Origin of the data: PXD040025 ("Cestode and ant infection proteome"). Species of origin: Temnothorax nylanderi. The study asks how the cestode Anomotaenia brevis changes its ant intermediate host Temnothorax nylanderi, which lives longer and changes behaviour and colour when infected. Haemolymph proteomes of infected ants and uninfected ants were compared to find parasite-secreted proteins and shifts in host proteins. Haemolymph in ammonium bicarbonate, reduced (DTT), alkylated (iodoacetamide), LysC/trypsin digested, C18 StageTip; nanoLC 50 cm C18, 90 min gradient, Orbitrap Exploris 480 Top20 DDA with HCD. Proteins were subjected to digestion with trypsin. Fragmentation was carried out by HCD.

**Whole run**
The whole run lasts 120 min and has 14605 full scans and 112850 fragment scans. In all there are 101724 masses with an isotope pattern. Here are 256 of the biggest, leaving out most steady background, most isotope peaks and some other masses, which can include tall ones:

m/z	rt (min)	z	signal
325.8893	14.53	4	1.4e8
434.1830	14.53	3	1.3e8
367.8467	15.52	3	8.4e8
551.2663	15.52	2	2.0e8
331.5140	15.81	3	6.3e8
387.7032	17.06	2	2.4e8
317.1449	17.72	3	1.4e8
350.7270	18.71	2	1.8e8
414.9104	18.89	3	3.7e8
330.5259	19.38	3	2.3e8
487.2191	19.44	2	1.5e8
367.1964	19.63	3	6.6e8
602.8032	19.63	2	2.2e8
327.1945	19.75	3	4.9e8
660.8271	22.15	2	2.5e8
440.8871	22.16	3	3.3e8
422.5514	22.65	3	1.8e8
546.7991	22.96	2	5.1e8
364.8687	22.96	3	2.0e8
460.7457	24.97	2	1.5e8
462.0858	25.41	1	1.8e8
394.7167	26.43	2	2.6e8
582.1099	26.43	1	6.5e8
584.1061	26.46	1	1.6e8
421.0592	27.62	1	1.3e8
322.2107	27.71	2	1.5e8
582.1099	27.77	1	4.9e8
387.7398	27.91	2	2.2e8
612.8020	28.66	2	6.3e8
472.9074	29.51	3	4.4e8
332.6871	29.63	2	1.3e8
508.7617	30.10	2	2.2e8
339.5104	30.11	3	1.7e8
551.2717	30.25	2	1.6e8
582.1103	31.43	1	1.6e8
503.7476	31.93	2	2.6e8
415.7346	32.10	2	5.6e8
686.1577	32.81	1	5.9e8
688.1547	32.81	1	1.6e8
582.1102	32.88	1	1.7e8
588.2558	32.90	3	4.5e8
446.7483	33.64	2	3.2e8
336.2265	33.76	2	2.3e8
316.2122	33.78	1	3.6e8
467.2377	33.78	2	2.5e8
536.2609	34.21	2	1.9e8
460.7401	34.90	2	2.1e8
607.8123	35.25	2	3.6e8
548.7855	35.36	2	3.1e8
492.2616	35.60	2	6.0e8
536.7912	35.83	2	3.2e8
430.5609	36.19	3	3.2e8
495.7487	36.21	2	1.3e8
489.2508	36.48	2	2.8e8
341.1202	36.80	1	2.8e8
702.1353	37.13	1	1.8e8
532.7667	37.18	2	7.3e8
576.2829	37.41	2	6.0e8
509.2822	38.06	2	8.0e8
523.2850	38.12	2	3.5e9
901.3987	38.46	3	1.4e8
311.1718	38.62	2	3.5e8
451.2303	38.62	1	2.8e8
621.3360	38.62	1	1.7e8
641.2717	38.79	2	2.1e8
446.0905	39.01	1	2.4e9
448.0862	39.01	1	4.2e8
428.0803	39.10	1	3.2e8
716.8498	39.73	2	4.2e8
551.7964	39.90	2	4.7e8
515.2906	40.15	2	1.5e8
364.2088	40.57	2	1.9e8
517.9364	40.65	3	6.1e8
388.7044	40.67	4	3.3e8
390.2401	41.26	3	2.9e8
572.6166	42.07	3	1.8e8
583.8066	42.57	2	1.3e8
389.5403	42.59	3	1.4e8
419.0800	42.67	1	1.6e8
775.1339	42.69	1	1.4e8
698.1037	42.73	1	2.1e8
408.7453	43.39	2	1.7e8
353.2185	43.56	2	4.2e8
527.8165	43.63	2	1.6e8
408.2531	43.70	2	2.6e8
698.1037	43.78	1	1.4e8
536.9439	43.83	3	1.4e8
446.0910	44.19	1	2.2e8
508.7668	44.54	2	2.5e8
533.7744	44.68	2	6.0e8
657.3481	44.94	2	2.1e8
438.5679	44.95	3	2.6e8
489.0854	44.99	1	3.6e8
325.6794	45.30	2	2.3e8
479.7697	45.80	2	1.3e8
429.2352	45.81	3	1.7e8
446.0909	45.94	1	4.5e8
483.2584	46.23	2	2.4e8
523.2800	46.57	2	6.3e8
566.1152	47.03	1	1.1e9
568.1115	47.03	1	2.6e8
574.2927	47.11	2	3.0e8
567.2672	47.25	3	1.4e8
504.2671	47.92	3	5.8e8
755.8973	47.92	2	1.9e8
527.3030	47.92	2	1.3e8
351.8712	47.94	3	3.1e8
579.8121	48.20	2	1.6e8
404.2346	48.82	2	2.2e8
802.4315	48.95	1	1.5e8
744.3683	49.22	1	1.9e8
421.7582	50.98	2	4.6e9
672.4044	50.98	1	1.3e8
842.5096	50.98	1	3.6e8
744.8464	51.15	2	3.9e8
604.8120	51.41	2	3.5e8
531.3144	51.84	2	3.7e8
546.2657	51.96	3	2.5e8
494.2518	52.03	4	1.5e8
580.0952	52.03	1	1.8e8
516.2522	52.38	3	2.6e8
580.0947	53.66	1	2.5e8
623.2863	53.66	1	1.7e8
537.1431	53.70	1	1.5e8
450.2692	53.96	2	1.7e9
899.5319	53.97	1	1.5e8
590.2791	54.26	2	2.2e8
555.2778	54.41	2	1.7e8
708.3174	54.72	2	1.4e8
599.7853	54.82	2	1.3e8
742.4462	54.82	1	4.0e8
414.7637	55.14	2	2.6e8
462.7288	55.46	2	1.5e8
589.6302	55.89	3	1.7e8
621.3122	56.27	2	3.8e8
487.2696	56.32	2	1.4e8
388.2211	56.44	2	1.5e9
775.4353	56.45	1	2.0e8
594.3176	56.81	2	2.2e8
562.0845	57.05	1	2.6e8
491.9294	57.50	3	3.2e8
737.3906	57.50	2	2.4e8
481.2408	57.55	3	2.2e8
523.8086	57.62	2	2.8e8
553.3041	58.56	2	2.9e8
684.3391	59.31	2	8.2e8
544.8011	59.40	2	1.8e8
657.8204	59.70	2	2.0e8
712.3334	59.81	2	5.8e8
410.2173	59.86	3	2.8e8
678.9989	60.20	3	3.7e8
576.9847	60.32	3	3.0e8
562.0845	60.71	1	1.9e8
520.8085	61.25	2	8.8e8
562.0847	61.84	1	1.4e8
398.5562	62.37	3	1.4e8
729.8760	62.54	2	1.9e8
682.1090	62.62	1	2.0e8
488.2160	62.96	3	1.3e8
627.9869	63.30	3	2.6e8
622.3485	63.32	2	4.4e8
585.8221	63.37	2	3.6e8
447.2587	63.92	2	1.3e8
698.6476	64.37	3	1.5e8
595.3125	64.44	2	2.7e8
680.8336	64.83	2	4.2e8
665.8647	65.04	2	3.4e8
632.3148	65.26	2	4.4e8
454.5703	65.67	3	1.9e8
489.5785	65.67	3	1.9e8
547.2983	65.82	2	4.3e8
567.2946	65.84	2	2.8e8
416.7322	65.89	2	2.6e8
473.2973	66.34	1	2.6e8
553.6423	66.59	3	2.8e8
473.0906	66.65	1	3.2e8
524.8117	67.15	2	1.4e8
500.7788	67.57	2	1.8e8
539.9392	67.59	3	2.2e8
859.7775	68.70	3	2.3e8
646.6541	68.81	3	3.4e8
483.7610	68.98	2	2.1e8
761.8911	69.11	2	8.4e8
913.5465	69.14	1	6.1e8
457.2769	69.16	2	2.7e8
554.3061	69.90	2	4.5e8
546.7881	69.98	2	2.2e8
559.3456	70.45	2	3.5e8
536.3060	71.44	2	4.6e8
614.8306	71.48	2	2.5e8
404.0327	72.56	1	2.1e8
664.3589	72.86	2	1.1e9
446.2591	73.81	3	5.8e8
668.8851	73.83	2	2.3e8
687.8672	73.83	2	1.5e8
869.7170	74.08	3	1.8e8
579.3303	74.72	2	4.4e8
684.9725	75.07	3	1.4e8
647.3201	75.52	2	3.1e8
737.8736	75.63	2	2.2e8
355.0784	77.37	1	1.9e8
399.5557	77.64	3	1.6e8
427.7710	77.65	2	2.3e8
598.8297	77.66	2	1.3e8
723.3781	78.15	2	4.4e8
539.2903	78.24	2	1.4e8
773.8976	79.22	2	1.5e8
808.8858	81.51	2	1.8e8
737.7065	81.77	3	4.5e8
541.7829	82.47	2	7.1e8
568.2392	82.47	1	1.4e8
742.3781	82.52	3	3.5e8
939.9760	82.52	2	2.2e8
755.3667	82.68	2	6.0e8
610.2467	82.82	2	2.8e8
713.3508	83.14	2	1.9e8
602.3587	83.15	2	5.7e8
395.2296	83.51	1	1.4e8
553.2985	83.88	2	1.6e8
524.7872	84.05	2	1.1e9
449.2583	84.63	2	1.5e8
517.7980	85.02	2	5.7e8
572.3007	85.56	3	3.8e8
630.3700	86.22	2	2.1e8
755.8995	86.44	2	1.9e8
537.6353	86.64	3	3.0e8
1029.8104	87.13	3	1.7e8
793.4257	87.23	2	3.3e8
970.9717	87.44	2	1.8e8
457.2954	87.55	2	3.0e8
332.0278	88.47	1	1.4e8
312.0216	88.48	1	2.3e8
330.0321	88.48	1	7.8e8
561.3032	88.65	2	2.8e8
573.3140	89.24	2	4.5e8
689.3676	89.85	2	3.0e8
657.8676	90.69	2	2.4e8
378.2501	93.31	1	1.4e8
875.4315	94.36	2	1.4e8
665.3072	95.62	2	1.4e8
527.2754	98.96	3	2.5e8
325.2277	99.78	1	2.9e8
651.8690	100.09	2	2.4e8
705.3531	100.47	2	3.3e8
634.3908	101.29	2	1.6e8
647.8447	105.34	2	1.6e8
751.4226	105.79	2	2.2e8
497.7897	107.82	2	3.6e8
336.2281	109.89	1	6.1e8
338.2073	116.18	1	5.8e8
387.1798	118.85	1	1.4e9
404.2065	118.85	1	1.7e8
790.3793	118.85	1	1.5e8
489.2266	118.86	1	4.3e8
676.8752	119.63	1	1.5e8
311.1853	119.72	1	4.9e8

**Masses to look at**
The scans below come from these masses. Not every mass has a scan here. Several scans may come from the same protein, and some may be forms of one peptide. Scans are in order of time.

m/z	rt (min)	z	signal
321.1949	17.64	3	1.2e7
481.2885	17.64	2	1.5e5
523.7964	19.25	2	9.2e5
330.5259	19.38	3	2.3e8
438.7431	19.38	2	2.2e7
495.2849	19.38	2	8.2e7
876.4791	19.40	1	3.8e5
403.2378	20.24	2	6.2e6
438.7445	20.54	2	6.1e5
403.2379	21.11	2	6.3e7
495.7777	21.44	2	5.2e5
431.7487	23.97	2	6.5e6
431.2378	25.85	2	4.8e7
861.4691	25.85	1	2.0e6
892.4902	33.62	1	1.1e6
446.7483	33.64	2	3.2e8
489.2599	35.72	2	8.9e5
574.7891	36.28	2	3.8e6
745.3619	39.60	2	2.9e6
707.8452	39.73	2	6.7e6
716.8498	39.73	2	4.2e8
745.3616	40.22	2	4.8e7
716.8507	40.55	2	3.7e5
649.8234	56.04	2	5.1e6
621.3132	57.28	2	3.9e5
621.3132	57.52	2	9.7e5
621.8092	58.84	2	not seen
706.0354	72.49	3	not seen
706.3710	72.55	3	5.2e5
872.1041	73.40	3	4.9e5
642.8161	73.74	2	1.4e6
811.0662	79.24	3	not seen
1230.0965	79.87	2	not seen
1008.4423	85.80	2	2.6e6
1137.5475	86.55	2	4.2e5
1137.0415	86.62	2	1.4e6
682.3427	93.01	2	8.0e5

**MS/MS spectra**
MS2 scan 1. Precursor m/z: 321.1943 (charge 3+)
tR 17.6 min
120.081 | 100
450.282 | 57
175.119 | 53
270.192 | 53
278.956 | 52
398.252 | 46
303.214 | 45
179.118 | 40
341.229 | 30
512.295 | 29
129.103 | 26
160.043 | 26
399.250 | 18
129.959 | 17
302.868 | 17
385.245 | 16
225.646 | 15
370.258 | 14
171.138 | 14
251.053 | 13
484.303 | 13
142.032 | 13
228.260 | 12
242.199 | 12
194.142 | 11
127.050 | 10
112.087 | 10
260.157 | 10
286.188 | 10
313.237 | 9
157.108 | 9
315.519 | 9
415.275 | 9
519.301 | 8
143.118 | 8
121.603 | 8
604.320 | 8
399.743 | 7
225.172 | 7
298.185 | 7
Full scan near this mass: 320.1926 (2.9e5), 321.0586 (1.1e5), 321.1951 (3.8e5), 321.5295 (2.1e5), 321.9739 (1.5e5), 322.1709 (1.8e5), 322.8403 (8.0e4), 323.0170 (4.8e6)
Matches:
1. RLAGNFKR 99%
From: Apolipophorins (DBV15_00558, A0A4S2KSG0, Temnothorax longispinosus)
Fragment ions: 112.09 immonium R-NH3, 120.08 immonium F, 157.11 y1-H2O, 175.12 y1, 225.65 y3^2, 242.20 a2, 270.19 b2, 286.19 y2-NH3, 303.21 y2, 313.24 a3, 315.52 precursor-NH3^3, 341.23 b3, 370.26 a4, 398.25 b4, 450.28 y3, 484.30 a5, 512.30 b5, 604.32 y5-NH3

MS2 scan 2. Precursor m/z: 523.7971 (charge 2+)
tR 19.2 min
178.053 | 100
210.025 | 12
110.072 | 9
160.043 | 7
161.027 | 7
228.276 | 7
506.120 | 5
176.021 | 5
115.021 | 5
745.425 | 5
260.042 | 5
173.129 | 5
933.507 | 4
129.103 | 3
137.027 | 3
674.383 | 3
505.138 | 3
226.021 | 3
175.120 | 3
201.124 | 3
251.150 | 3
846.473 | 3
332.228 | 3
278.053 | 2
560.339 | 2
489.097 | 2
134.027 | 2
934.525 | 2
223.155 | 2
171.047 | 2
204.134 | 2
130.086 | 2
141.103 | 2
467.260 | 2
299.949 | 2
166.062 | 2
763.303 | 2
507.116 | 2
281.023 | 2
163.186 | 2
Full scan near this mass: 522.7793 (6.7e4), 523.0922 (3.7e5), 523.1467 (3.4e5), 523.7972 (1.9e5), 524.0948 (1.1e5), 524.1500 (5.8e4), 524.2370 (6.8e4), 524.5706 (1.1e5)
Matches:
1. LSTANDIK[Carbamidomethyl]K 35%
From: Apolipophorins (DBV15_00558, A0A4S2KSG0, Temnothorax longispinosus), if the peptide is right
Fragment ions: 129.10 y1-H2O, 130.09 y1-NH3, 173.13 a2, 201.12 b2, 332.23 y2, 467.26 y8^2, 560.34 y4, 674.38 y5, 745.43 y6, 846.47 y7, 933.51 y8

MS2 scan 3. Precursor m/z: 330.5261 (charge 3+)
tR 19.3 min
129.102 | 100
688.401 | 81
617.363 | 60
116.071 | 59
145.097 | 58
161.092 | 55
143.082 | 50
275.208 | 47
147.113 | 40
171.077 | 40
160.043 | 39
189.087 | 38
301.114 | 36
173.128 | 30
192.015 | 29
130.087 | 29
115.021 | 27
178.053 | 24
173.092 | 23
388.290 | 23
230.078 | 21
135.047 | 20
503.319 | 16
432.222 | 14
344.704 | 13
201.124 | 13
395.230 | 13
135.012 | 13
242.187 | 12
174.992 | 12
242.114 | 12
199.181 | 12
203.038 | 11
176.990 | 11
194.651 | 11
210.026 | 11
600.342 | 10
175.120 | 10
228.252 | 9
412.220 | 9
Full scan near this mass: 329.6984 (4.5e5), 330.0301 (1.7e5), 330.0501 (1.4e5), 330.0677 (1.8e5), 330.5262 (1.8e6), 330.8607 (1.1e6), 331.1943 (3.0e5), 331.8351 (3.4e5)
Matches:
1. LSTANDIKK 99%
From: Apolipophorins (DBV15_00558, A0A4S2KSG0, Temnothorax longispinosus)
Fragment ions: 129.10 y1-H2O, 130.09 y1-NH3, 147.11 y1, 173.13 a2, 194.65 y3^2, 201.12 b2, 275.21 y2, 301.11 int(AND), 344.70 y6^2, 388.29 y3, 395.23 y7^2, 503.32 y4, 600.34 y5-NH3, 617.36 y5, 688.40 y6

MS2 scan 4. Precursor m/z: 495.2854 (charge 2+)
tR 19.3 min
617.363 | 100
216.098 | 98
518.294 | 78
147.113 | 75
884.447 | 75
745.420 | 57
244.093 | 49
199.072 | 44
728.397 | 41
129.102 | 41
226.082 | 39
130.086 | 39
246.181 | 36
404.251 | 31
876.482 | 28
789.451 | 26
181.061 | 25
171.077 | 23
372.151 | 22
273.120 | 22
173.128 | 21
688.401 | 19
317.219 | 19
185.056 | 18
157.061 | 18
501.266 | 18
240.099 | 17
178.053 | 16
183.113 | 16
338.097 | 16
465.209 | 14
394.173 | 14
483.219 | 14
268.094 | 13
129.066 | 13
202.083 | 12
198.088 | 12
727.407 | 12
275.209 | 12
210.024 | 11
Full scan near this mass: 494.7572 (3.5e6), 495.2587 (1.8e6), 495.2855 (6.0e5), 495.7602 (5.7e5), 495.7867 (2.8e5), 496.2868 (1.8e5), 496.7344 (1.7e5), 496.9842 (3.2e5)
Same neutral mass as scan 3, in a different charge state and at about the same time. Shared peaks include that scan's y1, y2, y5 and y6.
Matches:
1. LSTANDIKK 99%
From: Apolipophorins (DBV15_00558, A0A4S2KSG0, Temnothorax longispinosus)
Fragment ions: 129.10 y1-H2O, 130.09 y1-NH3, 147.11 y1, 173.13 a2, 183.11 b2-H2O, 275.21 y2, 617.36 y5, 688.40 y6, 789.45 y7, 876.48 y8
Likely interfering peptide: NEQVNSAVK [z=2] - 244.09 b2, 246.18 y2, 317.22 y3, 372.15 b3, 404.25 y4, 518.29 y5, 745.42 y7

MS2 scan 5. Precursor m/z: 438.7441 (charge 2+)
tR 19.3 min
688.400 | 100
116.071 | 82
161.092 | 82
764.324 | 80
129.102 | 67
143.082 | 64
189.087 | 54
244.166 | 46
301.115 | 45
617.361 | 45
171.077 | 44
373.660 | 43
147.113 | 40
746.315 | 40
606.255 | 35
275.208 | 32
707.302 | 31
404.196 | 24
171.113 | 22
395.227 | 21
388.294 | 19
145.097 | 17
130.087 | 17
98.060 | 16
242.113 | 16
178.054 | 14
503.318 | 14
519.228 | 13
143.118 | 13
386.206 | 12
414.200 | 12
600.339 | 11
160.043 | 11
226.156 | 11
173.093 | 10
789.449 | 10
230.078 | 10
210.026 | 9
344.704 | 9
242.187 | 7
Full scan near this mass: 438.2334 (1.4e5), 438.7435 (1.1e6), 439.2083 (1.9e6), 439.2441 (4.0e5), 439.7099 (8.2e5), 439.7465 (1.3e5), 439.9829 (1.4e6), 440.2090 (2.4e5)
Compared with scan 4, this peptide measures about 113.08 Da lighter. The two peak together, so the shorter may have broken off the longer in the ion source. The peaks in common include scan 4's y1, y2, y5, y6 and y7.
Matches:
1. STANDIKK 99%
From: Apolipophorins (DBV15_00558, A0A4S2KSG0, Temnothorax longispinosus)
Fragment ions: 129.10 y1-H2O, 130.09 y1-NH3, 145.10 int(TA-CO), 147.11 y1, 161.09 a2, 171.08 b2-H2O, 173.09 int(TA), 189.09 b2, 230.08 int(ND), 242.11 b3-H2O, 242.19 int(IK), 275.21 y2, 301.12 int(AND), 344.70 y6^2, 388.29 y3, 395.23 y7^2, 414.20 int(ANDI), 503.32 y4, 600.34 y5-NH3, 617.36 y5, 688.40 y6, 789.45 y7

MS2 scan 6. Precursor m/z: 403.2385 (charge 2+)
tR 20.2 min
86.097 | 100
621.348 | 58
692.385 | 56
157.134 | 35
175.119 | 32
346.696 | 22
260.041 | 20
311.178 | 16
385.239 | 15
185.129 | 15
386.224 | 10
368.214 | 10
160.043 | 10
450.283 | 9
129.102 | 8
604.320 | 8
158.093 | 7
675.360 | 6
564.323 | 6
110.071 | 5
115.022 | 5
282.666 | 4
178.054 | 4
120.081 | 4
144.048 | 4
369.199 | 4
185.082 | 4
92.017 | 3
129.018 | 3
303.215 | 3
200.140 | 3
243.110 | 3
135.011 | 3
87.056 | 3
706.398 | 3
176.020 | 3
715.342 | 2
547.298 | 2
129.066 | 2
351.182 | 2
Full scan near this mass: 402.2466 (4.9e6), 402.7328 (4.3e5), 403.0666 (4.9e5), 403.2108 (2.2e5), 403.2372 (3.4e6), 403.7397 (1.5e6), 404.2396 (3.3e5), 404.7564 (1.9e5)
Relative to scan 1, this peptide measures about 156.10 Da lighter. Shared peaks include scan 1's y1, y2 and y3. Shifted by that mass: scan 1's b3 to 185.13 (b2 here).
Matches:
1. LAGNFKR 99%
From: Apolipophorins (DBV15_00558, A0A4S2KSG0, Temnothorax longispinosus)
Fragment ions: 86.10 immonium L/I, 87.06 immonium N, 120.08 immonium F, 129.07 int(AG), 157.13 a2, 158.09 y1-NH3, 175.12 y1, 185.13 b2, 243.11 int(AGN), 282.67 y4^2, 303.22 y2, 311.18 y5^2, 346.70 y6^2, 450.28 y3, 547.30 y4-NH3, 564.32 y4, 604.32 y5-NH3, 621.35 y5, 675.36 y6-NH3, 692.39 y6

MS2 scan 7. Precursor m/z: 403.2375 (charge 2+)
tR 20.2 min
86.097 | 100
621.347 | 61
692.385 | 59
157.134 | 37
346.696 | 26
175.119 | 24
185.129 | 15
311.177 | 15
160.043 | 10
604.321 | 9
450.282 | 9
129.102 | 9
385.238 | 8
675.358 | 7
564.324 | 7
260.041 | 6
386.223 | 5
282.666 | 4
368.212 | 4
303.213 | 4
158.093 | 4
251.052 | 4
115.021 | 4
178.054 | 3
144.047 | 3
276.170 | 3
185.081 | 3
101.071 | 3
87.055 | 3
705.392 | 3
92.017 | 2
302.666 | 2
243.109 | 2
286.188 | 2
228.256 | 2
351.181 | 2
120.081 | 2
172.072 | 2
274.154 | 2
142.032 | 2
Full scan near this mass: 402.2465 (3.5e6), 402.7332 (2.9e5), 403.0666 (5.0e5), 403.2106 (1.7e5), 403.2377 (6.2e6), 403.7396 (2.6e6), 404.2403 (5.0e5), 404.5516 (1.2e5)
Same precursor as scan 6 and at about the same time. Shared peaks include scan 6's y2, y3, y4, y4^2, y5, y5^2, y6 and y6^2.
Matches:
1. LAGNFKR 99%
From: Apolipophorins (DBV15_00558, A0A4S2KSG0, Temnothorax longispinosus)
Fragment ions: 86.10 immonium L/I, 87.06 immonium N, 120.08 immonium F, 157.13 a2, 158.09 y1-NH3, 172.07 int(GN), 175.12 y1, 185.13 b2, 243.11 int(AGN), 274.15 y4-NH3^2, 276.17 int(FK), 282.67 y4^2, 286.19 y2-NH3, 302.67 y5-NH3^2, 303.21 y2, 311.18 y5^2, 346.70 y6^2, 450.28 y3, 564.32 y4, 604.32 y5-NH3, 621.35 y5, 675.36 y6-NH3, 692.39 y6

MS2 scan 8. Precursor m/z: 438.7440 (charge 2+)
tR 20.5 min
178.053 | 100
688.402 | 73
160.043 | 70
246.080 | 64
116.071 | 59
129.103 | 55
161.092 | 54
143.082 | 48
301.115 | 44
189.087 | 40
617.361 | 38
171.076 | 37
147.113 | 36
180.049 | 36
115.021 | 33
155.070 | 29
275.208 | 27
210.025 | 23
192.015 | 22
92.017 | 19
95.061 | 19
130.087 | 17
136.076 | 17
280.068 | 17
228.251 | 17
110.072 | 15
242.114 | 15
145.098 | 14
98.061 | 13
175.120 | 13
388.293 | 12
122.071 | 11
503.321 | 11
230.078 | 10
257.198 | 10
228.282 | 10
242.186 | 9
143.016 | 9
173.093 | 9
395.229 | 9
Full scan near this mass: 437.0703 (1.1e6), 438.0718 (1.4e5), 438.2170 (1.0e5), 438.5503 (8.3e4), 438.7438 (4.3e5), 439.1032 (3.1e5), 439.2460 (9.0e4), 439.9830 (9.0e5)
The same precursor as scan 5. The peaks in common include that scan's b2, y1, y2, y3, y4, y5, y6 and y7^2.
Matches:
1. STANDIKK 99%
From: Apolipophorins (DBV15_00558, A0A4S2KSG0, Temnothorax longispinosus)
Fragment ions: 129.10 y1-H2O, 130.09 y1-NH3, 147.11 y1, 161.09 a2, 171.08 b2-H2O, 189.09 b2, 242.11 b3-H2O, 257.20 y2-H2O, 275.21 y2, 301.12 int(AND), 388.29 y3, 395.23 y7^2, 503.32 y4, 617.36 y5, 688.40 y6

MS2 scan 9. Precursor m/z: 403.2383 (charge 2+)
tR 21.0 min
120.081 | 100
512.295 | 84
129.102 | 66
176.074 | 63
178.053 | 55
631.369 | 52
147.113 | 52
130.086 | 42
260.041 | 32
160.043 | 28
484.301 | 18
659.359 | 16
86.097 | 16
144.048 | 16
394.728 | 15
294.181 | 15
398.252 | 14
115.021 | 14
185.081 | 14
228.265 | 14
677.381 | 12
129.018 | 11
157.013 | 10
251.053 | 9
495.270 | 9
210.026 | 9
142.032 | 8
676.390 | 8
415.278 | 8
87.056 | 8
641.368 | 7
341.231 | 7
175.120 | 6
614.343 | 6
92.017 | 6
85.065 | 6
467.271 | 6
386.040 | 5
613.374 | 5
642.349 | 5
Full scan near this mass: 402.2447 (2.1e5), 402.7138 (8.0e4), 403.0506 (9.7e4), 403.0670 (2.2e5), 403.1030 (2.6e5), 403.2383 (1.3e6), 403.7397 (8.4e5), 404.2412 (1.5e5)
Relative to scan 1, this peptide measures about 156.10 Da lighter. Shared peaks include scan 1's b3, b4 and b5. Shifted by that mass: that scan's y2 to 147.11 (y1 here), y3 to 294.18 (y2 here).
Matches:
1. RLAGNFK 98%
From: Apolipophorins (DBV15_00558, A0A4S2KSG0, Temnothorax longispinosus)
Fragment ions: 86.10 immonium L/I, 87.06 immonium N, 120.08 immonium F, 129.10 y1-H2O, 130.09 y1-NH3, 147.11 y1, 294.18 y2, 341.23 b3, 394.73 precursor-NH3^2, 398.25 b4, 484.30 a5, 495.27 b5-NH3, 512.30 b5, 631.37 a6, 659.36 b6

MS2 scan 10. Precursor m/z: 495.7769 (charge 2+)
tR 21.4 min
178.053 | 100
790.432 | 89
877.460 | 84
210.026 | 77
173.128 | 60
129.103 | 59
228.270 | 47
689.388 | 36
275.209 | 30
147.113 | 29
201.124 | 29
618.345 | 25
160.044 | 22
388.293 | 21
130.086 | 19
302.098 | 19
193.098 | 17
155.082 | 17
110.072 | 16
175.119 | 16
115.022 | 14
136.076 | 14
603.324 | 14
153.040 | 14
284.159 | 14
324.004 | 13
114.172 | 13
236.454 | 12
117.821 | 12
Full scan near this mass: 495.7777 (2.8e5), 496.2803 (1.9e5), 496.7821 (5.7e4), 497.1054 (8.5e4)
Compared with scan 3, the neutral mass is about 0.98 Da heavier. Shared peaks include that scan's b2, y1, y2 and y3. Shifted by that mass: that scan's y5 to 618.35, y6 to 689.39.
Matches:
1. LSTAN[Deamidated]DIKK 95%
From: Apolipophorins (DBV15_00558, A0A4S2KSG0, Temnothorax longispinosus)
Fragment ions: 129.10 y1-H2O, 130.09 y1-NH3, 147.11 y1, 173.13 a2, 201.12 b2, 275.21 y2, 284.16 b3-H2O, 302.10 int(AN[Deamidated]D), 388.29 y3, 618.35 y5, 689.39 y6, 790.43 y7, 877.46 y8

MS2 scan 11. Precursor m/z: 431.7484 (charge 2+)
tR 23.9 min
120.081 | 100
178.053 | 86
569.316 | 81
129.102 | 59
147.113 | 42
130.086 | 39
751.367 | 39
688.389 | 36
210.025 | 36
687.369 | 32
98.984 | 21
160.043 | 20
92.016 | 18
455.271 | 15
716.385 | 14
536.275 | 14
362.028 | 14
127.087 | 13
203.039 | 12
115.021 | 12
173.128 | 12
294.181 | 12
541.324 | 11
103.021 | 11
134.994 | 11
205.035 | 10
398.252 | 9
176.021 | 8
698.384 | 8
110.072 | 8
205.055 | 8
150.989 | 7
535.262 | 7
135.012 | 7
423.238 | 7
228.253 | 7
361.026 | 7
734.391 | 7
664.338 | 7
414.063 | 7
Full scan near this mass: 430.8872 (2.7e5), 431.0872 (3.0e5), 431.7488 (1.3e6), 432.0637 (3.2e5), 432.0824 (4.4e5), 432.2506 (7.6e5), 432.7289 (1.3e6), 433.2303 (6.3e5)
Compared with scan 9, the neutral mass is about 57.02 Da heavier. Recurring here: scan 9's y1 and y2. Moved by the same mass: that scan's b3 to 398.25, b4 to 455.27, b5 to 569.32, b6 to 716.39.
Matches:
1. [Carbamidomethyl]-RLAGNFK 65%
From: Apolipophorins (DBV15_00558, A0A4S2KSG0, Temnothorax longispinosus), if the peptide is right
Fragment ions: 120.08 immonium F, 129.10 y1-H2O, 130.09 y1-NH3, 147.11 y1, 294.18 y2, 398.25 b3, 423.24 precursor-NH3^2, 455.27 b4, 541.32 a5, 569.32 b5, 688.39 a6, 716.39 b6

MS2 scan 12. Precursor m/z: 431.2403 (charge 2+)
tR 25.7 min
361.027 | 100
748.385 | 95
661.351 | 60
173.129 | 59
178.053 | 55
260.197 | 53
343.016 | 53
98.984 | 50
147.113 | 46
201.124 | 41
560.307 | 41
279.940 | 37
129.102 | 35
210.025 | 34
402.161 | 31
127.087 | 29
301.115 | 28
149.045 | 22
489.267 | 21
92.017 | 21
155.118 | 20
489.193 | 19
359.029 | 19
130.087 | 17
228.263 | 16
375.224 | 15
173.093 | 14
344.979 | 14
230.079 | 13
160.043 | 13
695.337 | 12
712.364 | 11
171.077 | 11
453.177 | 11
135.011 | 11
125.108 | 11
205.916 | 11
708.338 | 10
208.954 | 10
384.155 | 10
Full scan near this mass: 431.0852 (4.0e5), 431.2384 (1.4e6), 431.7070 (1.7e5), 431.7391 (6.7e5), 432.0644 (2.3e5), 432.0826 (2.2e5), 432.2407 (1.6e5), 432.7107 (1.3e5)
Relative to scan 4, the neutral mass is about 128.09 Da lighter. Recurring here: that scan's y1. Shifted by that mass: that scan's y5 to 489.27 (y4 here), y6 to 560.31 (y5 here), y7 to 661.35 (y6 here), y8 to 748.39 (y7 here).
Matches:
1. LSTANDIK 99%
From: Apolipophorins (DBV15_00558, A0A4S2KSG0, Temnothorax longispinosus)
Fragment ions: 129.10 y1-H2O, 130.09 y1-NH3, 147.11 y1, 173.13 a2, 201.12 b2, 260.20 y2, 301.12 int(AND), 375.22 y3, 402.16 int(TAND), 489.27 y4, 560.31 y5, 661.35 y6, 748.39 y7

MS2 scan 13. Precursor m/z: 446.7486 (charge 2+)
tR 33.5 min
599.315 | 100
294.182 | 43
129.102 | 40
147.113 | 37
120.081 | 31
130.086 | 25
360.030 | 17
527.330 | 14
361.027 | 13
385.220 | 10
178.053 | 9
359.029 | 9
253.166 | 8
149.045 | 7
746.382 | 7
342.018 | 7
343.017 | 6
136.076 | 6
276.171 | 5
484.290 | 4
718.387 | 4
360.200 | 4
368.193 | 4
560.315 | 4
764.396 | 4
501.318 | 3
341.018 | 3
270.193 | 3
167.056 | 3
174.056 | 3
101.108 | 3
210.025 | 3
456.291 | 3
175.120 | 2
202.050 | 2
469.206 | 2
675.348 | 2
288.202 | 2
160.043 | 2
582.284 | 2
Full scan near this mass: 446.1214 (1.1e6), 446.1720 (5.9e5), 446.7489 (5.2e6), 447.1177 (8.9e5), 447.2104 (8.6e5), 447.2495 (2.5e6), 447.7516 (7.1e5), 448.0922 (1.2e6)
Matches:
1. LRDVDFK 99%
From: Apolipophorins (DBV15_00558, A0A4S2KSG0, Temnothorax longispinosus)
Fragment ions: 101.11 immonium K, 120.08 immonium F, 129.10 y1-H2O, 130.09 y1-NH3, 147.11 y1, 253.17 b2-NH3, 270.19 b2, 276.17 y2-H2O, 294.18 y2, 368.19 b3-NH3, 385.22 b3, 456.29 a4, 484.29 b4, 582.28 b5-NH3, 599.32 b5, 718.39 a6, 746.38 b6

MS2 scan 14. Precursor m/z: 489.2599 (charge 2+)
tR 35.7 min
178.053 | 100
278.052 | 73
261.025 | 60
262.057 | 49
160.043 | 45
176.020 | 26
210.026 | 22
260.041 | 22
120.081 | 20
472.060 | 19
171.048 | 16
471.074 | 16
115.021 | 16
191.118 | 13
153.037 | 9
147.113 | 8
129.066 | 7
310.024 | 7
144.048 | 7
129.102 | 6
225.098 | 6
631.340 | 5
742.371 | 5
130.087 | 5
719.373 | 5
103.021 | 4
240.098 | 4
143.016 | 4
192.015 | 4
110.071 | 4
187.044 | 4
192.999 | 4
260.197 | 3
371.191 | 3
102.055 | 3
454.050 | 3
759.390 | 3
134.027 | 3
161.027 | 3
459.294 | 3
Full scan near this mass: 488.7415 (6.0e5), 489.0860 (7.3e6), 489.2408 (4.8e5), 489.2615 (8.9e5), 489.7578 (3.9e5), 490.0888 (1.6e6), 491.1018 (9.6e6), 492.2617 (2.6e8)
Matches:
1. AFQGDAQLK 90%
From: Apolipophorins (DBV15_00558, A0A4S2KSG0, Temnothorax longispinosus)
Fragment ions: 120.08 immonium F, 129.10 y1-H2O, 130.09 y1-NH3, 147.11 y1, 191.12 a2, 260.20 y2, 459.29 y4, 631.34 y6, 742.37 y7-NH3

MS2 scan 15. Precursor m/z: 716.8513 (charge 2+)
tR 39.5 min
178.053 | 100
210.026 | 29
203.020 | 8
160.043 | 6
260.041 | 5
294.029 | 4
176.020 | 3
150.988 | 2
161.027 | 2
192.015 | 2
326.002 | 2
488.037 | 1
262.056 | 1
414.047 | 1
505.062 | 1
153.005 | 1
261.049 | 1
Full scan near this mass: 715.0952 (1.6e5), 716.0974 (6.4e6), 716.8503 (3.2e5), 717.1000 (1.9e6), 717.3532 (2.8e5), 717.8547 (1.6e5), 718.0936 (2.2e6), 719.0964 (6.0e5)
Matches:
1. AVNSDGNSAEVELK 60%
From: Apolipophorins (DBV15_00558, A0A4S2KSG0, Temnothorax longispinosus), if the peptide is right
Fragment ions: no assignments

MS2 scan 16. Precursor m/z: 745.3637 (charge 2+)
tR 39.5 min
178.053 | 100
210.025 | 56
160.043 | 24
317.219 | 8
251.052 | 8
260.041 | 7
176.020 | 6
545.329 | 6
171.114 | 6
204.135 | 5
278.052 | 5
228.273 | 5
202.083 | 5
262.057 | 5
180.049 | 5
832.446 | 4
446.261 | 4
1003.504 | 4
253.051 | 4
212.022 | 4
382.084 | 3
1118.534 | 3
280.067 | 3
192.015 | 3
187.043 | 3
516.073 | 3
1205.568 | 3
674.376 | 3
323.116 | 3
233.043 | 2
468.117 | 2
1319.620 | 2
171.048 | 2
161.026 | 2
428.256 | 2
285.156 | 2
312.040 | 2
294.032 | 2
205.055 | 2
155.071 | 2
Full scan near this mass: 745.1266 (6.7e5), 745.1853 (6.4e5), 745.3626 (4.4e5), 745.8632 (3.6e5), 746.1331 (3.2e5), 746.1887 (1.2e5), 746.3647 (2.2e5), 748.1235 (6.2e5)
Matches: unidentified

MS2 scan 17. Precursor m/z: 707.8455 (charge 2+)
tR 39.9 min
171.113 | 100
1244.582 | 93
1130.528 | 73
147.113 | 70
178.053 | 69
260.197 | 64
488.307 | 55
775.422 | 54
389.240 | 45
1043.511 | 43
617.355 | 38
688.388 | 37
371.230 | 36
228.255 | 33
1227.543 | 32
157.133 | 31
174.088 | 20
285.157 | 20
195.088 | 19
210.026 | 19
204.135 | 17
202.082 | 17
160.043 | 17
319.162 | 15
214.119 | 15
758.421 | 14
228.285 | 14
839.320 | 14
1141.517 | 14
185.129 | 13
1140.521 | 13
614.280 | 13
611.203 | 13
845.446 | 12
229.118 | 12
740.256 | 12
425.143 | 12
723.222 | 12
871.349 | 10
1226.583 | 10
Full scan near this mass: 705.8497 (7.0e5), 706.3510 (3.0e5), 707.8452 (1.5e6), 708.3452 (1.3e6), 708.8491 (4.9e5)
Matches:
1. AVNSD[Dehydrated]GNSAEVELK 80%
From: Apolipophorins (DBV15_00558, A0A4S2KSG0, Temnothorax longispinosus), if the peptide is right
Fragment ions: 147.11 y1, 171.11 b2, 174.09 int(NS-CO), 202.08 int(NS), 214.12 int(VN), 229.12 int(EV), 260.20 y2, 285.16 b3, 371.23 y3-H2O, 389.24 y3, 488.31 y4, 614.28 y12-NH3^2, 617.36 y5, 688.39 y6, 775.42 y7, 1043.51 y10, 1130.53 y11, 1227.54 y12-NH3, 1244.58 y12

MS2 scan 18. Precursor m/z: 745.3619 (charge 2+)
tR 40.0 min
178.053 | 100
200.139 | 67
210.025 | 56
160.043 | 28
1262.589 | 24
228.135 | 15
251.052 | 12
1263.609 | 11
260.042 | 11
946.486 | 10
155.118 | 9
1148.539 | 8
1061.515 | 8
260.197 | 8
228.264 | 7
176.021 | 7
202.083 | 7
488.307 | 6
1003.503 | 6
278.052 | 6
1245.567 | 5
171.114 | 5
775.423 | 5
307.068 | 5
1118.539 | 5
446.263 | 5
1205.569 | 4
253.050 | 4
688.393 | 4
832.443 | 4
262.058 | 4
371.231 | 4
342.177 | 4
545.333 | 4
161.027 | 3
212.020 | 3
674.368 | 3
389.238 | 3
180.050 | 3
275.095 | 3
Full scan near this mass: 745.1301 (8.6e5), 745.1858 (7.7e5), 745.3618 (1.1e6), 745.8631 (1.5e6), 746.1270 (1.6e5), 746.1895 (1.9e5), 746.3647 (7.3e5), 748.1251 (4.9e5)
Matches:
1. [Carbamidomethyl]-AVNSDGNSAEVELK 40%
From: Apolipophorins (DBV15_00558, A0A4S2KSG0, Temnothorax longispinosus), if the peptide is right
Fragment ions: 200.14 a2, 228.14 b2, 260.20 y2, 342.18 b3, 371.23 y3-H2O, 389.24 y3, 488.31 y4, 688.39 y6, 775.42 y7, 946.49 y9, 1061.52 y10, 1148.54 y11, 1245.57 y12-NH3, 1262.59 y12

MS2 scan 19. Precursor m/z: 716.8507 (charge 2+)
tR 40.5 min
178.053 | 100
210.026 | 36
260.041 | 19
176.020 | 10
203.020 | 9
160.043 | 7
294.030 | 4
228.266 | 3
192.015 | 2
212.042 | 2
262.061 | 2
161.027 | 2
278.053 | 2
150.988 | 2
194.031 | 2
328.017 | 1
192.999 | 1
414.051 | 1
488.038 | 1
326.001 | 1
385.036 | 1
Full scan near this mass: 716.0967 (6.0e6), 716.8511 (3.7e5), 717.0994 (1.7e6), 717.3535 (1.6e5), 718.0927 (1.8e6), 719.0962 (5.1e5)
Matches:
1. AVNSDGNSAEVELK 60%
From: Apolipophorins (DBV15_00558, A0A4S2KSG0, Temnothorax longispinosus), if the peptide is right
Fragment ions: no assignments

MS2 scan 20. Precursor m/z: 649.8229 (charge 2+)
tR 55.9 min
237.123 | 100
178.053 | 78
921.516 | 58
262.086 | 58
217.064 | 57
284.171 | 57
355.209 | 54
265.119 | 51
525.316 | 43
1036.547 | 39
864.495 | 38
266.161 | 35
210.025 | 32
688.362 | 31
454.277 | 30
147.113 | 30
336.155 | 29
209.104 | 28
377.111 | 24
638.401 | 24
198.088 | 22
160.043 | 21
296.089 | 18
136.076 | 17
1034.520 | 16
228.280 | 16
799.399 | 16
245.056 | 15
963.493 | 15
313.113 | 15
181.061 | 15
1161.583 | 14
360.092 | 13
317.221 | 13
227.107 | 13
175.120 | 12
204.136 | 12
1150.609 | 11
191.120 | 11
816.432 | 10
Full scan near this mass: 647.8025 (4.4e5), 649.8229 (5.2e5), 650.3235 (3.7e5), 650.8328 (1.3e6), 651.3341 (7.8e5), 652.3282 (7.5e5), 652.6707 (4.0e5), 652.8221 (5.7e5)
Matches:
1. TYAFQGDAQLK[Carbamidomethyl] 40%
2. TYAFQGD[Carbamidomethyl]AQLK 25%
These differ only in where the modification sits.
From: Apolipophorins (DBV15_00558, A0A4S2KSG0, Temnothorax longispinosus), if the peptide is right
Fragment ions (best match): 136.08 immonium Y, 204.14 y1, 237.12 a2, 265.12 b2, 317.22 y2, 336.16 b3, 688.36 y6, 799.40 y7-NH3, 816.43 y7, 963.49 y8, 1034.52 y9

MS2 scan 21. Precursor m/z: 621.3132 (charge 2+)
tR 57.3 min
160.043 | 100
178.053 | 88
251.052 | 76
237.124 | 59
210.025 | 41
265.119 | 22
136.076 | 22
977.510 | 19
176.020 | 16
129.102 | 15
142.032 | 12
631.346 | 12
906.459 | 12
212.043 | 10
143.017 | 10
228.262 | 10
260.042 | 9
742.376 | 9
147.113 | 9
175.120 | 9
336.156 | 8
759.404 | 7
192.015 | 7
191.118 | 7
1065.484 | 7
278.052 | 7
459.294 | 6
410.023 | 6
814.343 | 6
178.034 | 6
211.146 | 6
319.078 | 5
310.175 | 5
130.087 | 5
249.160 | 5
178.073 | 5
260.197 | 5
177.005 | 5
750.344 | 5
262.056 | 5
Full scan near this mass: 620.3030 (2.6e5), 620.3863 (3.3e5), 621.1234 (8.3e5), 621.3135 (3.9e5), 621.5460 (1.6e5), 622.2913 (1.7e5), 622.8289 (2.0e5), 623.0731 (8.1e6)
Against scan 14, this peptide measures about 264.11 Da heavier. Shared peaks include scan 14's y1, y2, y4 and y6.
Matches:
1. TYAFQGDAQLK 99%
From: Apolipophorins (DBV15_00558, A0A4S2KSG0, Temnothorax longispinosus)
Fragment ions: 129.10 y1-H2O, 130.09 y1-NH3, 136.08 immonium Y, 147.11 y1, 237.12 a2, 260.20 y2, 265.12 b2, 336.16 b3, 459.29 y4, 631.35 y6, 742.38 y7-NH3, 759.40 y7, 906.46 y8, 977.51 y9

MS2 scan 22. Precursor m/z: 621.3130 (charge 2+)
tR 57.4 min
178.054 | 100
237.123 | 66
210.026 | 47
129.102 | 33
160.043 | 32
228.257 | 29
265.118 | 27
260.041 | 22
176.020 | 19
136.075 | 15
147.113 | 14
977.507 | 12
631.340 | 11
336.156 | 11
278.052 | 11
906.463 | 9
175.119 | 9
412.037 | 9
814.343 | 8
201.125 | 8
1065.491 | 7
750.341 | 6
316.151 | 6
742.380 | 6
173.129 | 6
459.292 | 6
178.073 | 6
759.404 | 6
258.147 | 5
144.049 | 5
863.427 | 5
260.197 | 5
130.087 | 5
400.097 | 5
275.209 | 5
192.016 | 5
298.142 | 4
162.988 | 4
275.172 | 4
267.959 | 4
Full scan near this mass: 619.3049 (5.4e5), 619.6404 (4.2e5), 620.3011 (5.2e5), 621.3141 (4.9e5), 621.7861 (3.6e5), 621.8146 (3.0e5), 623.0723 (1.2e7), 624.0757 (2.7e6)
Same precursor as scan 21 and at about the same time. Shared peaks include that scan's b3, y1, y2, y4, y6, y7, y8 and y9.
Matches:
1. TYAFQGDAQLK 99%
From: Apolipophorins (DBV15_00558, A0A4S2KSG0, Temnothorax longispinosus)
Fragment ions: 129.10 y1-H2O, 130.09 y1-NH3, 136.08 immonium Y, 147.11 y1, 237.12 a2, 260.20 y2, 265.12 b2, 336.16 b3, 459.29 y4, 631.34 y6, 742.38 y7-NH3, 759.40 y7, 906.46 y8, 977.51 y9

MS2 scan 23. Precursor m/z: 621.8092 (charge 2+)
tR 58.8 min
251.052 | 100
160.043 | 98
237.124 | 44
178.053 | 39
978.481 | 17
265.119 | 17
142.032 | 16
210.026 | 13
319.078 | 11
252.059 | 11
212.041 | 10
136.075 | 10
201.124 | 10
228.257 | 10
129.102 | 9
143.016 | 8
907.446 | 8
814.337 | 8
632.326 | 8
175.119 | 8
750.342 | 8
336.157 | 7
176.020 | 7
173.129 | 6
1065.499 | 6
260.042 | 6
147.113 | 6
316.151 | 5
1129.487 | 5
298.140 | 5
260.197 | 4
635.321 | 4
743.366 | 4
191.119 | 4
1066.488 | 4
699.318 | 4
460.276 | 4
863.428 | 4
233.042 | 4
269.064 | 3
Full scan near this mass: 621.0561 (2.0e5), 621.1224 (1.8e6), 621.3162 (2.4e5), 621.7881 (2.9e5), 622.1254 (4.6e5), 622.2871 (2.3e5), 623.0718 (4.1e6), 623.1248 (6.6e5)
Relative to scan 21, this peptide measures about 0.99 Da heavier. Recurring here: that scan's b2, b3, y1 and y2. Shifted by that mass: scan 21's y4 to 460.28, y6 to 632.33, y8 to 907.45, y9 to 978.48.
Matches:
1. TYAFQGDAQ[Deamidated]LK 85%
From: Apolipophorins (DBV15_00558, A0A4S2KSG0, Temnothorax longispinosus)
Fragment ions: 129.10 y1-H2O, 136.08 immonium Y, 147.11 y1, 237.12 a2, 260.20 y2, 265.12 b2, 336.16 b3, 460.28 y4, 632.33 y6, 743.37 y7-NH3, 907.45 y8, 978.48 y9

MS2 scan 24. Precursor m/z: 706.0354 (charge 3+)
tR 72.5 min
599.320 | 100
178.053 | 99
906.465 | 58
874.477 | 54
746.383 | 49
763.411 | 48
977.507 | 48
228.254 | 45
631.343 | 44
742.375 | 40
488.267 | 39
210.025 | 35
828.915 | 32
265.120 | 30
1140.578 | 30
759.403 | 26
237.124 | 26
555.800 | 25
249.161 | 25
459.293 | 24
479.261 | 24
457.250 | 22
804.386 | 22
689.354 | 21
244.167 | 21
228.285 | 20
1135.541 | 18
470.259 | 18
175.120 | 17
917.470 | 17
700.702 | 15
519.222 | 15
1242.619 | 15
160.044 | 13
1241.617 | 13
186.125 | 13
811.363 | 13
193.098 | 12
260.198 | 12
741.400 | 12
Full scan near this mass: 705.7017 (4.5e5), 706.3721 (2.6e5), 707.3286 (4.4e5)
Matches:
1. LRDVDFKTYAFQGDAQLK via the M+1 peak 99%
From: Apolipophorins (DBV15_00558, A0A4S2KSG0, Temnothorax longispinosus)
Fragment ions: 237.12 int(TY-CO), 260.20 y2, 265.12 int(TY), 459.29 y4, 479.26 b8-H2O^2, 488.27 b8^2, 599.32 b5, 631.34 y6, 741.40 y7-H2O, 742.38 y7-NH3, 746.38 b6, 759.40 y7, 828.92 b14^2, 874.48 b7, 906.47 y8, 977.51 y9, 1140.58 y10, 1241.62 y11, 1242.62 y11 13C

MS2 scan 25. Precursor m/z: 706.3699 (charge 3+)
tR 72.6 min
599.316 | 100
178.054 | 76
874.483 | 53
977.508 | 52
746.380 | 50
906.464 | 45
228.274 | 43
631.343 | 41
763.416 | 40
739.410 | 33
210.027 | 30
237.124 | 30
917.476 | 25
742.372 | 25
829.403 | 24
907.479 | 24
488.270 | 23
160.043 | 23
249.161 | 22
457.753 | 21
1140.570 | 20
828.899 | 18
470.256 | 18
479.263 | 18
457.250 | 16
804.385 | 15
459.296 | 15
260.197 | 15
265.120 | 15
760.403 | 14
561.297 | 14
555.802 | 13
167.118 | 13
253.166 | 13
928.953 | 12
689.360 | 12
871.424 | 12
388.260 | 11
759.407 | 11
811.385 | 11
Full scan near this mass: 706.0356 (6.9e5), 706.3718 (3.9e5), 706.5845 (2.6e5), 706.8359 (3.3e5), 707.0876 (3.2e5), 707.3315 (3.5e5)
Matches:
1. LRDVDFKTYAFQGDAQLK via the M+2 peak 99%
From: Apolipophorins (DBV15_00558, A0A4S2KSG0, Temnothorax longispinosus)
Fragment ions: 237.12 int(TY-CO), 253.17 b2-NH3, 260.20 y2, 265.12 int(TY), 388.26 y3, 459.30 y4, 479.26 b8-H2O^2, 488.27 b8^2, 599.32 b5, 631.34 y6, 742.37 y7-NH3, 746.38 b6, 759.41 y7, 828.90 b14^2, 829.40 b14^2 13C, 874.48 b7, 906.46 y8, 977.51 y9, 1140.57 y10

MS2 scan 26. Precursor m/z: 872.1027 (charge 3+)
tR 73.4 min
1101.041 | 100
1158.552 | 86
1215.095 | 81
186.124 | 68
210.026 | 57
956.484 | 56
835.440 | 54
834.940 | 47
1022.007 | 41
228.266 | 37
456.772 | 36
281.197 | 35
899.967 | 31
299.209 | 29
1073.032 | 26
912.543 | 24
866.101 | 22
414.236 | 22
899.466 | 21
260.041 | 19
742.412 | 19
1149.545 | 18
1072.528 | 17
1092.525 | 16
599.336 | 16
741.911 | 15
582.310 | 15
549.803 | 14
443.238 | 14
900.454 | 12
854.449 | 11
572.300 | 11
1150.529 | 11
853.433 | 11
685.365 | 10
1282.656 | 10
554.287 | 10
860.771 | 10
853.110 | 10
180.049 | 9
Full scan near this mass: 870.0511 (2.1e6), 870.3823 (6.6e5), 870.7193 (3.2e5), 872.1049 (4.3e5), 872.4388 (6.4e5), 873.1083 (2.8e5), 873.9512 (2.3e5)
Matches:
1. GKLDGTTNEGELTAEADVTLPNGRR 90%
From: Apolipophorins (DBV15_00558, A0A4S2KSG0, Temnothorax longispinosus)
Fragment ions: 186.12 b2, 281.20 b3-H2O, 299.21 b3, 414.24 b4, 456.77 y8^2, 549.80 y10^2, 554.29 b6-H2O, 572.30 b6, 582.31 y5-NH3, 599.34 y5, 866.10 precursor-H2O^3, 912.54 y8, 1022.01 y19^2, 1072.53 y20^2, 1073.03 y20^2 13C, 1092.53 y21-NH3^2, 1101.04 y21^2, 1149.55 y22-H2O^2, 1158.55 y22^2, 1215.10 y23^2

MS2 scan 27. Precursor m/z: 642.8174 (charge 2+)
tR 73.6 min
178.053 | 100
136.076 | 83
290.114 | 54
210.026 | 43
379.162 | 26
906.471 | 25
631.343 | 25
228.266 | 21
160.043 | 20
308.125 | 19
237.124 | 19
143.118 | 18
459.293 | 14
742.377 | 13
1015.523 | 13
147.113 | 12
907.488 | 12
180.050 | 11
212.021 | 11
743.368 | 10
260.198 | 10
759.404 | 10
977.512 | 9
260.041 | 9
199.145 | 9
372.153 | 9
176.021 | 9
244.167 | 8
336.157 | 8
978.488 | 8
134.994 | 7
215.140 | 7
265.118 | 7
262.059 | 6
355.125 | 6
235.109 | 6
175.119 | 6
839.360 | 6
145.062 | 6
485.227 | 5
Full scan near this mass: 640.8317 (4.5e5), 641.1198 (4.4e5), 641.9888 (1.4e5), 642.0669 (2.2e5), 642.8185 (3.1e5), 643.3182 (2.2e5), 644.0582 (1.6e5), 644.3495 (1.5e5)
Compared with scan 21, the neutral mass is about 43.01 Da heavier. Shared peaks include scan 21's y1, y2, y4, y6, y7, y8 and y9. Shifted by that mass: scan 21's b2 to 308.13, b3 to 379.16.
Matches:
1. [Carbamyl]-TYAFQGDAQLK 90%
From: Apolipophorins (DBV15_00558, A0A4S2KSG0, Temnothorax longispinosus)
Fragment ions: 136.08 immonium Y, 145.06 b1, 147.11 y1, 235.11 int(YA), 260.20 y2, 290.11 b2-H2O, 308.13 b2, 372.15 int(QGDA), 379.16 b3, 459.29 y4, 631.34 y6, 742.38 y7-NH3, 759.40 y7, 906.47 y8, 977.51 y9

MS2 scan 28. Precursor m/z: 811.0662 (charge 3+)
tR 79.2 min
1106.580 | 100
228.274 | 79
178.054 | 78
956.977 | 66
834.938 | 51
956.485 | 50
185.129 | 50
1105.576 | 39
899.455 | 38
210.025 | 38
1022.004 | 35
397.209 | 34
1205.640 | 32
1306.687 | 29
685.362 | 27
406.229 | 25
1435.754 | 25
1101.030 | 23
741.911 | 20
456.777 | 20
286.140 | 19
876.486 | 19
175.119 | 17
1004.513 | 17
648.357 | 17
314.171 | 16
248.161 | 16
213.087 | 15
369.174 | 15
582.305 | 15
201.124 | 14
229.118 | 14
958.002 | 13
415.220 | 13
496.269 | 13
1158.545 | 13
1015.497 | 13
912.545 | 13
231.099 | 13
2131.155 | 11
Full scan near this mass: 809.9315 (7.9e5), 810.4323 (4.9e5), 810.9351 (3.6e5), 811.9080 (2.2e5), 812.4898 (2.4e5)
Matches:
1. LDGTTNEGELTAEADVTLPNGRR via the M+2 peak 85%
From: Apolipophorins (DBV15_00558, A0A4S2KSG0, Temnothorax longispinosus)
Fragment ions: 175.12 y1, 201.12 a2, 229.12 b2, 286.14 b3, 369.17 b4-H2O, 456.78 y8^2, 582.31 y5-NH3, 912.55 y8, 1022.00 y19^2, 1101.03 y21^2, 1158.55 y22^2

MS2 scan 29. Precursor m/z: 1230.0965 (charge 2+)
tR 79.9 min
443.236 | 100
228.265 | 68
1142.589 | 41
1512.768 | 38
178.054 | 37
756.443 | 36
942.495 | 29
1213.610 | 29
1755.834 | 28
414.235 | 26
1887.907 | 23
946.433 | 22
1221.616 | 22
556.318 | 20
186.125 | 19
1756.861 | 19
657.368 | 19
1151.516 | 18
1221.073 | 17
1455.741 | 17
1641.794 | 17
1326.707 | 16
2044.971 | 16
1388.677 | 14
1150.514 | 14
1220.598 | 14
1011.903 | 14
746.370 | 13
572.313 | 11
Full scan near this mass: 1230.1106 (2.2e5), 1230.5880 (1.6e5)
Compared with scan 26, this peptide measures about 155.11 Da lighter. The peaks in common include scan 26's b2, b4 and b6.
Matches:
1. GKLDGTTN[Deamidated]EGELTAEADVTLPNGR 85%
From: Apolipophorins (DBV15_00558, A0A4S2KSG0, Temnothorax longispinosus)
Fragment ions: 186.13 b2, 414.24 b4, 443.24 y4, 556.32 y5, 572.31 b6, 657.37 y6, 756.44 y7, 942.50 y9, 1142.59 y11, 1221.07 precursor-H2O^2, 1221.62 precursor-NH3^2, 1388.68 b14, 1887.91 y18

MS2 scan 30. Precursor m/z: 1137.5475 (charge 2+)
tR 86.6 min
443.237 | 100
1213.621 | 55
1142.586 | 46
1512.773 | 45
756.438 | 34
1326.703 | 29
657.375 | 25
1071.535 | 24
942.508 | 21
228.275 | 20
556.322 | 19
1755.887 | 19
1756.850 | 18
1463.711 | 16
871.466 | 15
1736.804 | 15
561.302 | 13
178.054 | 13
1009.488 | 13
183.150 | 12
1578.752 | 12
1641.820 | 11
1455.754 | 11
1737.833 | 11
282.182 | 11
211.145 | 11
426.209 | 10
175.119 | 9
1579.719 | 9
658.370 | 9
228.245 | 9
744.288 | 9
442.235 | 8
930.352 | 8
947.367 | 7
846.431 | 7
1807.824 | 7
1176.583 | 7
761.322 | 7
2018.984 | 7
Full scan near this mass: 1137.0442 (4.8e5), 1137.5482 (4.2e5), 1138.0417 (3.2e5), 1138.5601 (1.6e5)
Matches:
1. LDGTTNEGELTAEADVTLPNGR via the M+1 peak 65%
2. LDGTTN[Deamidated]EGELTAEADVTLPNGR 25%
A deamidated peptide is hard to tell from a heavier isotope of the unmodified one.
From: Apolipophorins (DBV15_00558, A0A4S2KSG0, Temnothorax longispinosus)
Fragment ions (best match): 175.12 y1, 183.15 int(LP-CO), 211.15 int(LP), 426.21 y4-NH3, 443.24 y4, 556.32 y5, 657.38 y6, 756.44 y7, 871.47 y8, 942.51 y9, 1071.54 y10, 1142.59 y11

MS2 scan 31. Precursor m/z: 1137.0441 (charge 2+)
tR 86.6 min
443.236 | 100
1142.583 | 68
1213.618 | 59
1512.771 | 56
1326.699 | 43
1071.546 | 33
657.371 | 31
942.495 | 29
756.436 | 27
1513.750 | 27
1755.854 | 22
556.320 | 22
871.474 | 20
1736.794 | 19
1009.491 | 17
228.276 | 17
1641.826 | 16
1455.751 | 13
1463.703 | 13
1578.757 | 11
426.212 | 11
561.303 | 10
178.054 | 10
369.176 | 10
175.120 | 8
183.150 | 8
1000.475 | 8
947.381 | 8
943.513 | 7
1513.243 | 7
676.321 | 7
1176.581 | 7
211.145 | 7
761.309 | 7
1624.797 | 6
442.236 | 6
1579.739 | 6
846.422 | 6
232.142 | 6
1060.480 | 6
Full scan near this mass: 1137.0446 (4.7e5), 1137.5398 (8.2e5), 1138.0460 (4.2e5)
Against scan 29, the neutral mass is about 186.10 Da lighter. Recurring here: that scan's y4, y5, y6, y7, y9 and y11.
Matches:
1. LDGTTNEGELTAEADVTLPNGR 90%
From: Apolipophorins (DBV15_00558, A0A4S2KSG0, Temnothorax longispinosus)
Fragment ions: 175.12 y1, 183.15 int(LP-CO), 211.15 int(LP), 232.14 y2, 369.18 b4-H2O, 426.21 y4-NH3, 443.24 y4, 556.32 y5, 657.37 y6, 756.44 y7, 871.47 y8, 942.50 y9, 1071.55 y10, 1142.58 y11

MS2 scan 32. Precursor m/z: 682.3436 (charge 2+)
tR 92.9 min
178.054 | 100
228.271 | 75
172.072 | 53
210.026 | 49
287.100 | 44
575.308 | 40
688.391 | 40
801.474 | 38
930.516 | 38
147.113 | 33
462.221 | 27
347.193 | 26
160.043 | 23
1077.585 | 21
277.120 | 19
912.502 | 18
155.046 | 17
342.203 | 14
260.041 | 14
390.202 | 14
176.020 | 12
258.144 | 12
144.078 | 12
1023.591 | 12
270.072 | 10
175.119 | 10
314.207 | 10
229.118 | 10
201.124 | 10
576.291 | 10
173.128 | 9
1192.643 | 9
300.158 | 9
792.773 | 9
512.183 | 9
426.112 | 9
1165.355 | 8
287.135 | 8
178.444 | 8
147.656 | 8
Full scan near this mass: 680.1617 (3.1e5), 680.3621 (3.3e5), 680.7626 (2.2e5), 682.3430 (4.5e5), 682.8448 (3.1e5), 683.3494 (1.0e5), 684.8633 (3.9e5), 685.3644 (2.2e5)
Matches:
1. NGDFELLLDAEK 99%
From: Apolipophorins (DBV15_00558, A0A4S2KSG0, Temnothorax longispinosus)
Fragment ions: 144.08 a2, 147.11 y1, 155.05 b2-NH3, 172.07 b2, 201.12 int(LD-CO), 229.12 int(LD), 258.14 y2-H2O, 270.07 b3-NH3, 277.12 int(FE), 287.10 b3, 300.16 int(LDA), 342.20 int(LLD), 347.19 y3, 390.20 int(FEL), 462.22 y4, 575.31 y5, 688.39 y6, 801.47 y7, 912.50 y8-H2O, 930.52 y8, 1077.59 y9

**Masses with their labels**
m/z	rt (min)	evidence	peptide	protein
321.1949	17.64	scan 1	RLAGNFKR	Apolipophorins (A0A4S2KSG0)
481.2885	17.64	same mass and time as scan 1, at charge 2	RLAGNFKR	Apolipophorins (A0A4S2KSG0)
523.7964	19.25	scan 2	LSTANDIK[Carbamidomethyl]K (only a guess)	Apolipophorins (A0A4S2KSG0), if the peptide is right
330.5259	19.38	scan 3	LSTANDIKK	Apolipophorins (A0A4S2KSG0)
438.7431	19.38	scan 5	STANDIKK	Apolipophorins (A0A4S2KSG0)
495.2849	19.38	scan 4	LSTANDIKK	Apolipophorins (A0A4S2KSG0)
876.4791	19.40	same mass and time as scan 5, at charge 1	STANDIKK	Apolipophorins (A0A4S2KSG0)
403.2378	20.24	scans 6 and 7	LAGNFKR	Apolipophorins (A0A4S2KSG0)
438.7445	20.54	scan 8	STANDIKK	Apolipophorins (A0A4S2KSG0)
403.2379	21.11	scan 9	RLAGNFK	Apolipophorins (A0A4S2KSG0)
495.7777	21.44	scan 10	LSTAN[Deamidated]DIKK	Apolipophorins (A0A4S2KSG0)
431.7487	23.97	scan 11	[Carbamidomethyl]-RLAGNFK (uncertain)	Apolipophorins (A0A4S2KSG0), if the peptide is right
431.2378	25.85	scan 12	LSTANDIK	Apolipophorins (A0A4S2KSG0)
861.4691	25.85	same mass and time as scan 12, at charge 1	LSTANDIK	Apolipophorins (A0A4S2KSG0)
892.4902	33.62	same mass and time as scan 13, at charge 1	LRDVDFK	Apolipophorins (A0A4S2KSG0)
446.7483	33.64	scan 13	LRDVDFK	Apolipophorins (A0A4S2KSG0)
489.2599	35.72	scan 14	AFQGDAQLK	Apolipophorins (A0A4S2KSG0)
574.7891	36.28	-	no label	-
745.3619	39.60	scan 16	no label	-
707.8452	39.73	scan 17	AVNSD[Dehydrated]GNSAEVELK (uncertain)	Apolipophorins (A0A4S2KSG0), if the peptide is right
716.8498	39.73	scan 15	AVNSDGNSAEVELK (uncertain)	Apolipophorins (A0A4S2KSG0), if the peptide is right
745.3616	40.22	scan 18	[Carbamidomethyl]-AVNSDGNSAEVELK (only a guess)	Apolipophorins (A0A4S2KSG0), if the peptide is right
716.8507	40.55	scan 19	AVNSDGNSAEVELK (uncertain)	Apolipophorins (A0A4S2KSG0), if the peptide is right
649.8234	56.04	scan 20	TYAFQGDAQLK[Carbamidomethyl] (only a guess)	Apolipophorins (A0A4S2KSG0), if the peptide is right
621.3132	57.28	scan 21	TYAFQGDAQLK	Apolipophorins (A0A4S2KSG0)
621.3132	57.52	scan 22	TYAFQGDAQLK	Apolipophorins (A0A4S2KSG0)
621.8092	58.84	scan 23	TYAFQGDAQ[Deamidated]LK	Apolipophorins (A0A4S2KSG0)
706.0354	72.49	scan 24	LRDVDFKTYAFQGDAQLK via the M+1 peak	Apolipophorins (A0A4S2KSG0)
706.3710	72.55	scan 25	LRDVDFKTYAFQGDAQLK via the M+2 peak	Apolipophorins (A0A4S2KSG0)
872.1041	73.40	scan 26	GKLDGTTNEGELTAEADVTLPNGRR	Apolipophorins (A0A4S2KSG0)
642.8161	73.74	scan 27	[Carbamyl]-TYAFQGDAQLK	Apolipophorins (A0A4S2KSG0)
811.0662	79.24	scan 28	LDGTTNEGELTAEADVTLPNGRR via the M+2 peak	Apolipophorins (A0A4S2KSG0)
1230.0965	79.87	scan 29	GKLDGTTN[Deamidated]EGELTAEADVTLPNGR	Apolipophorins (A0A4S2KSG0)
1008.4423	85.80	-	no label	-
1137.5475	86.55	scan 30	LDGTTNEGELTAEADVTLPNGR via the M+1 peak (uncertain)	Apolipophorins (A0A4S2KSG0)
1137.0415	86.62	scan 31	LDGTTNEGELTAEADVTLPNGR	Apolipophorins (A0A4S2KSG0)
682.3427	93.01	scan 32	NGDFELLLDAEK	Apolipophorins (A0A4S2KSG0)

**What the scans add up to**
- Scans 1, 3, 4, 5, 6, 7, 8, 9, 10, 12, 13, 14, 21, 22, 23, 24, 25, 26, 27, 28, 29, 30, 31 and 32: 15 peptides of Apolipophorins (DBV15_00558, A0A4S2KSG0, Temnothorax longispinosus). These scans cover residues 1530-1541, 1549-1557, 1579-1610 and 1647-1664 of its 3437 residues. Scans 2, 11, 15, 17, 18, 19 and 20 may belong here too.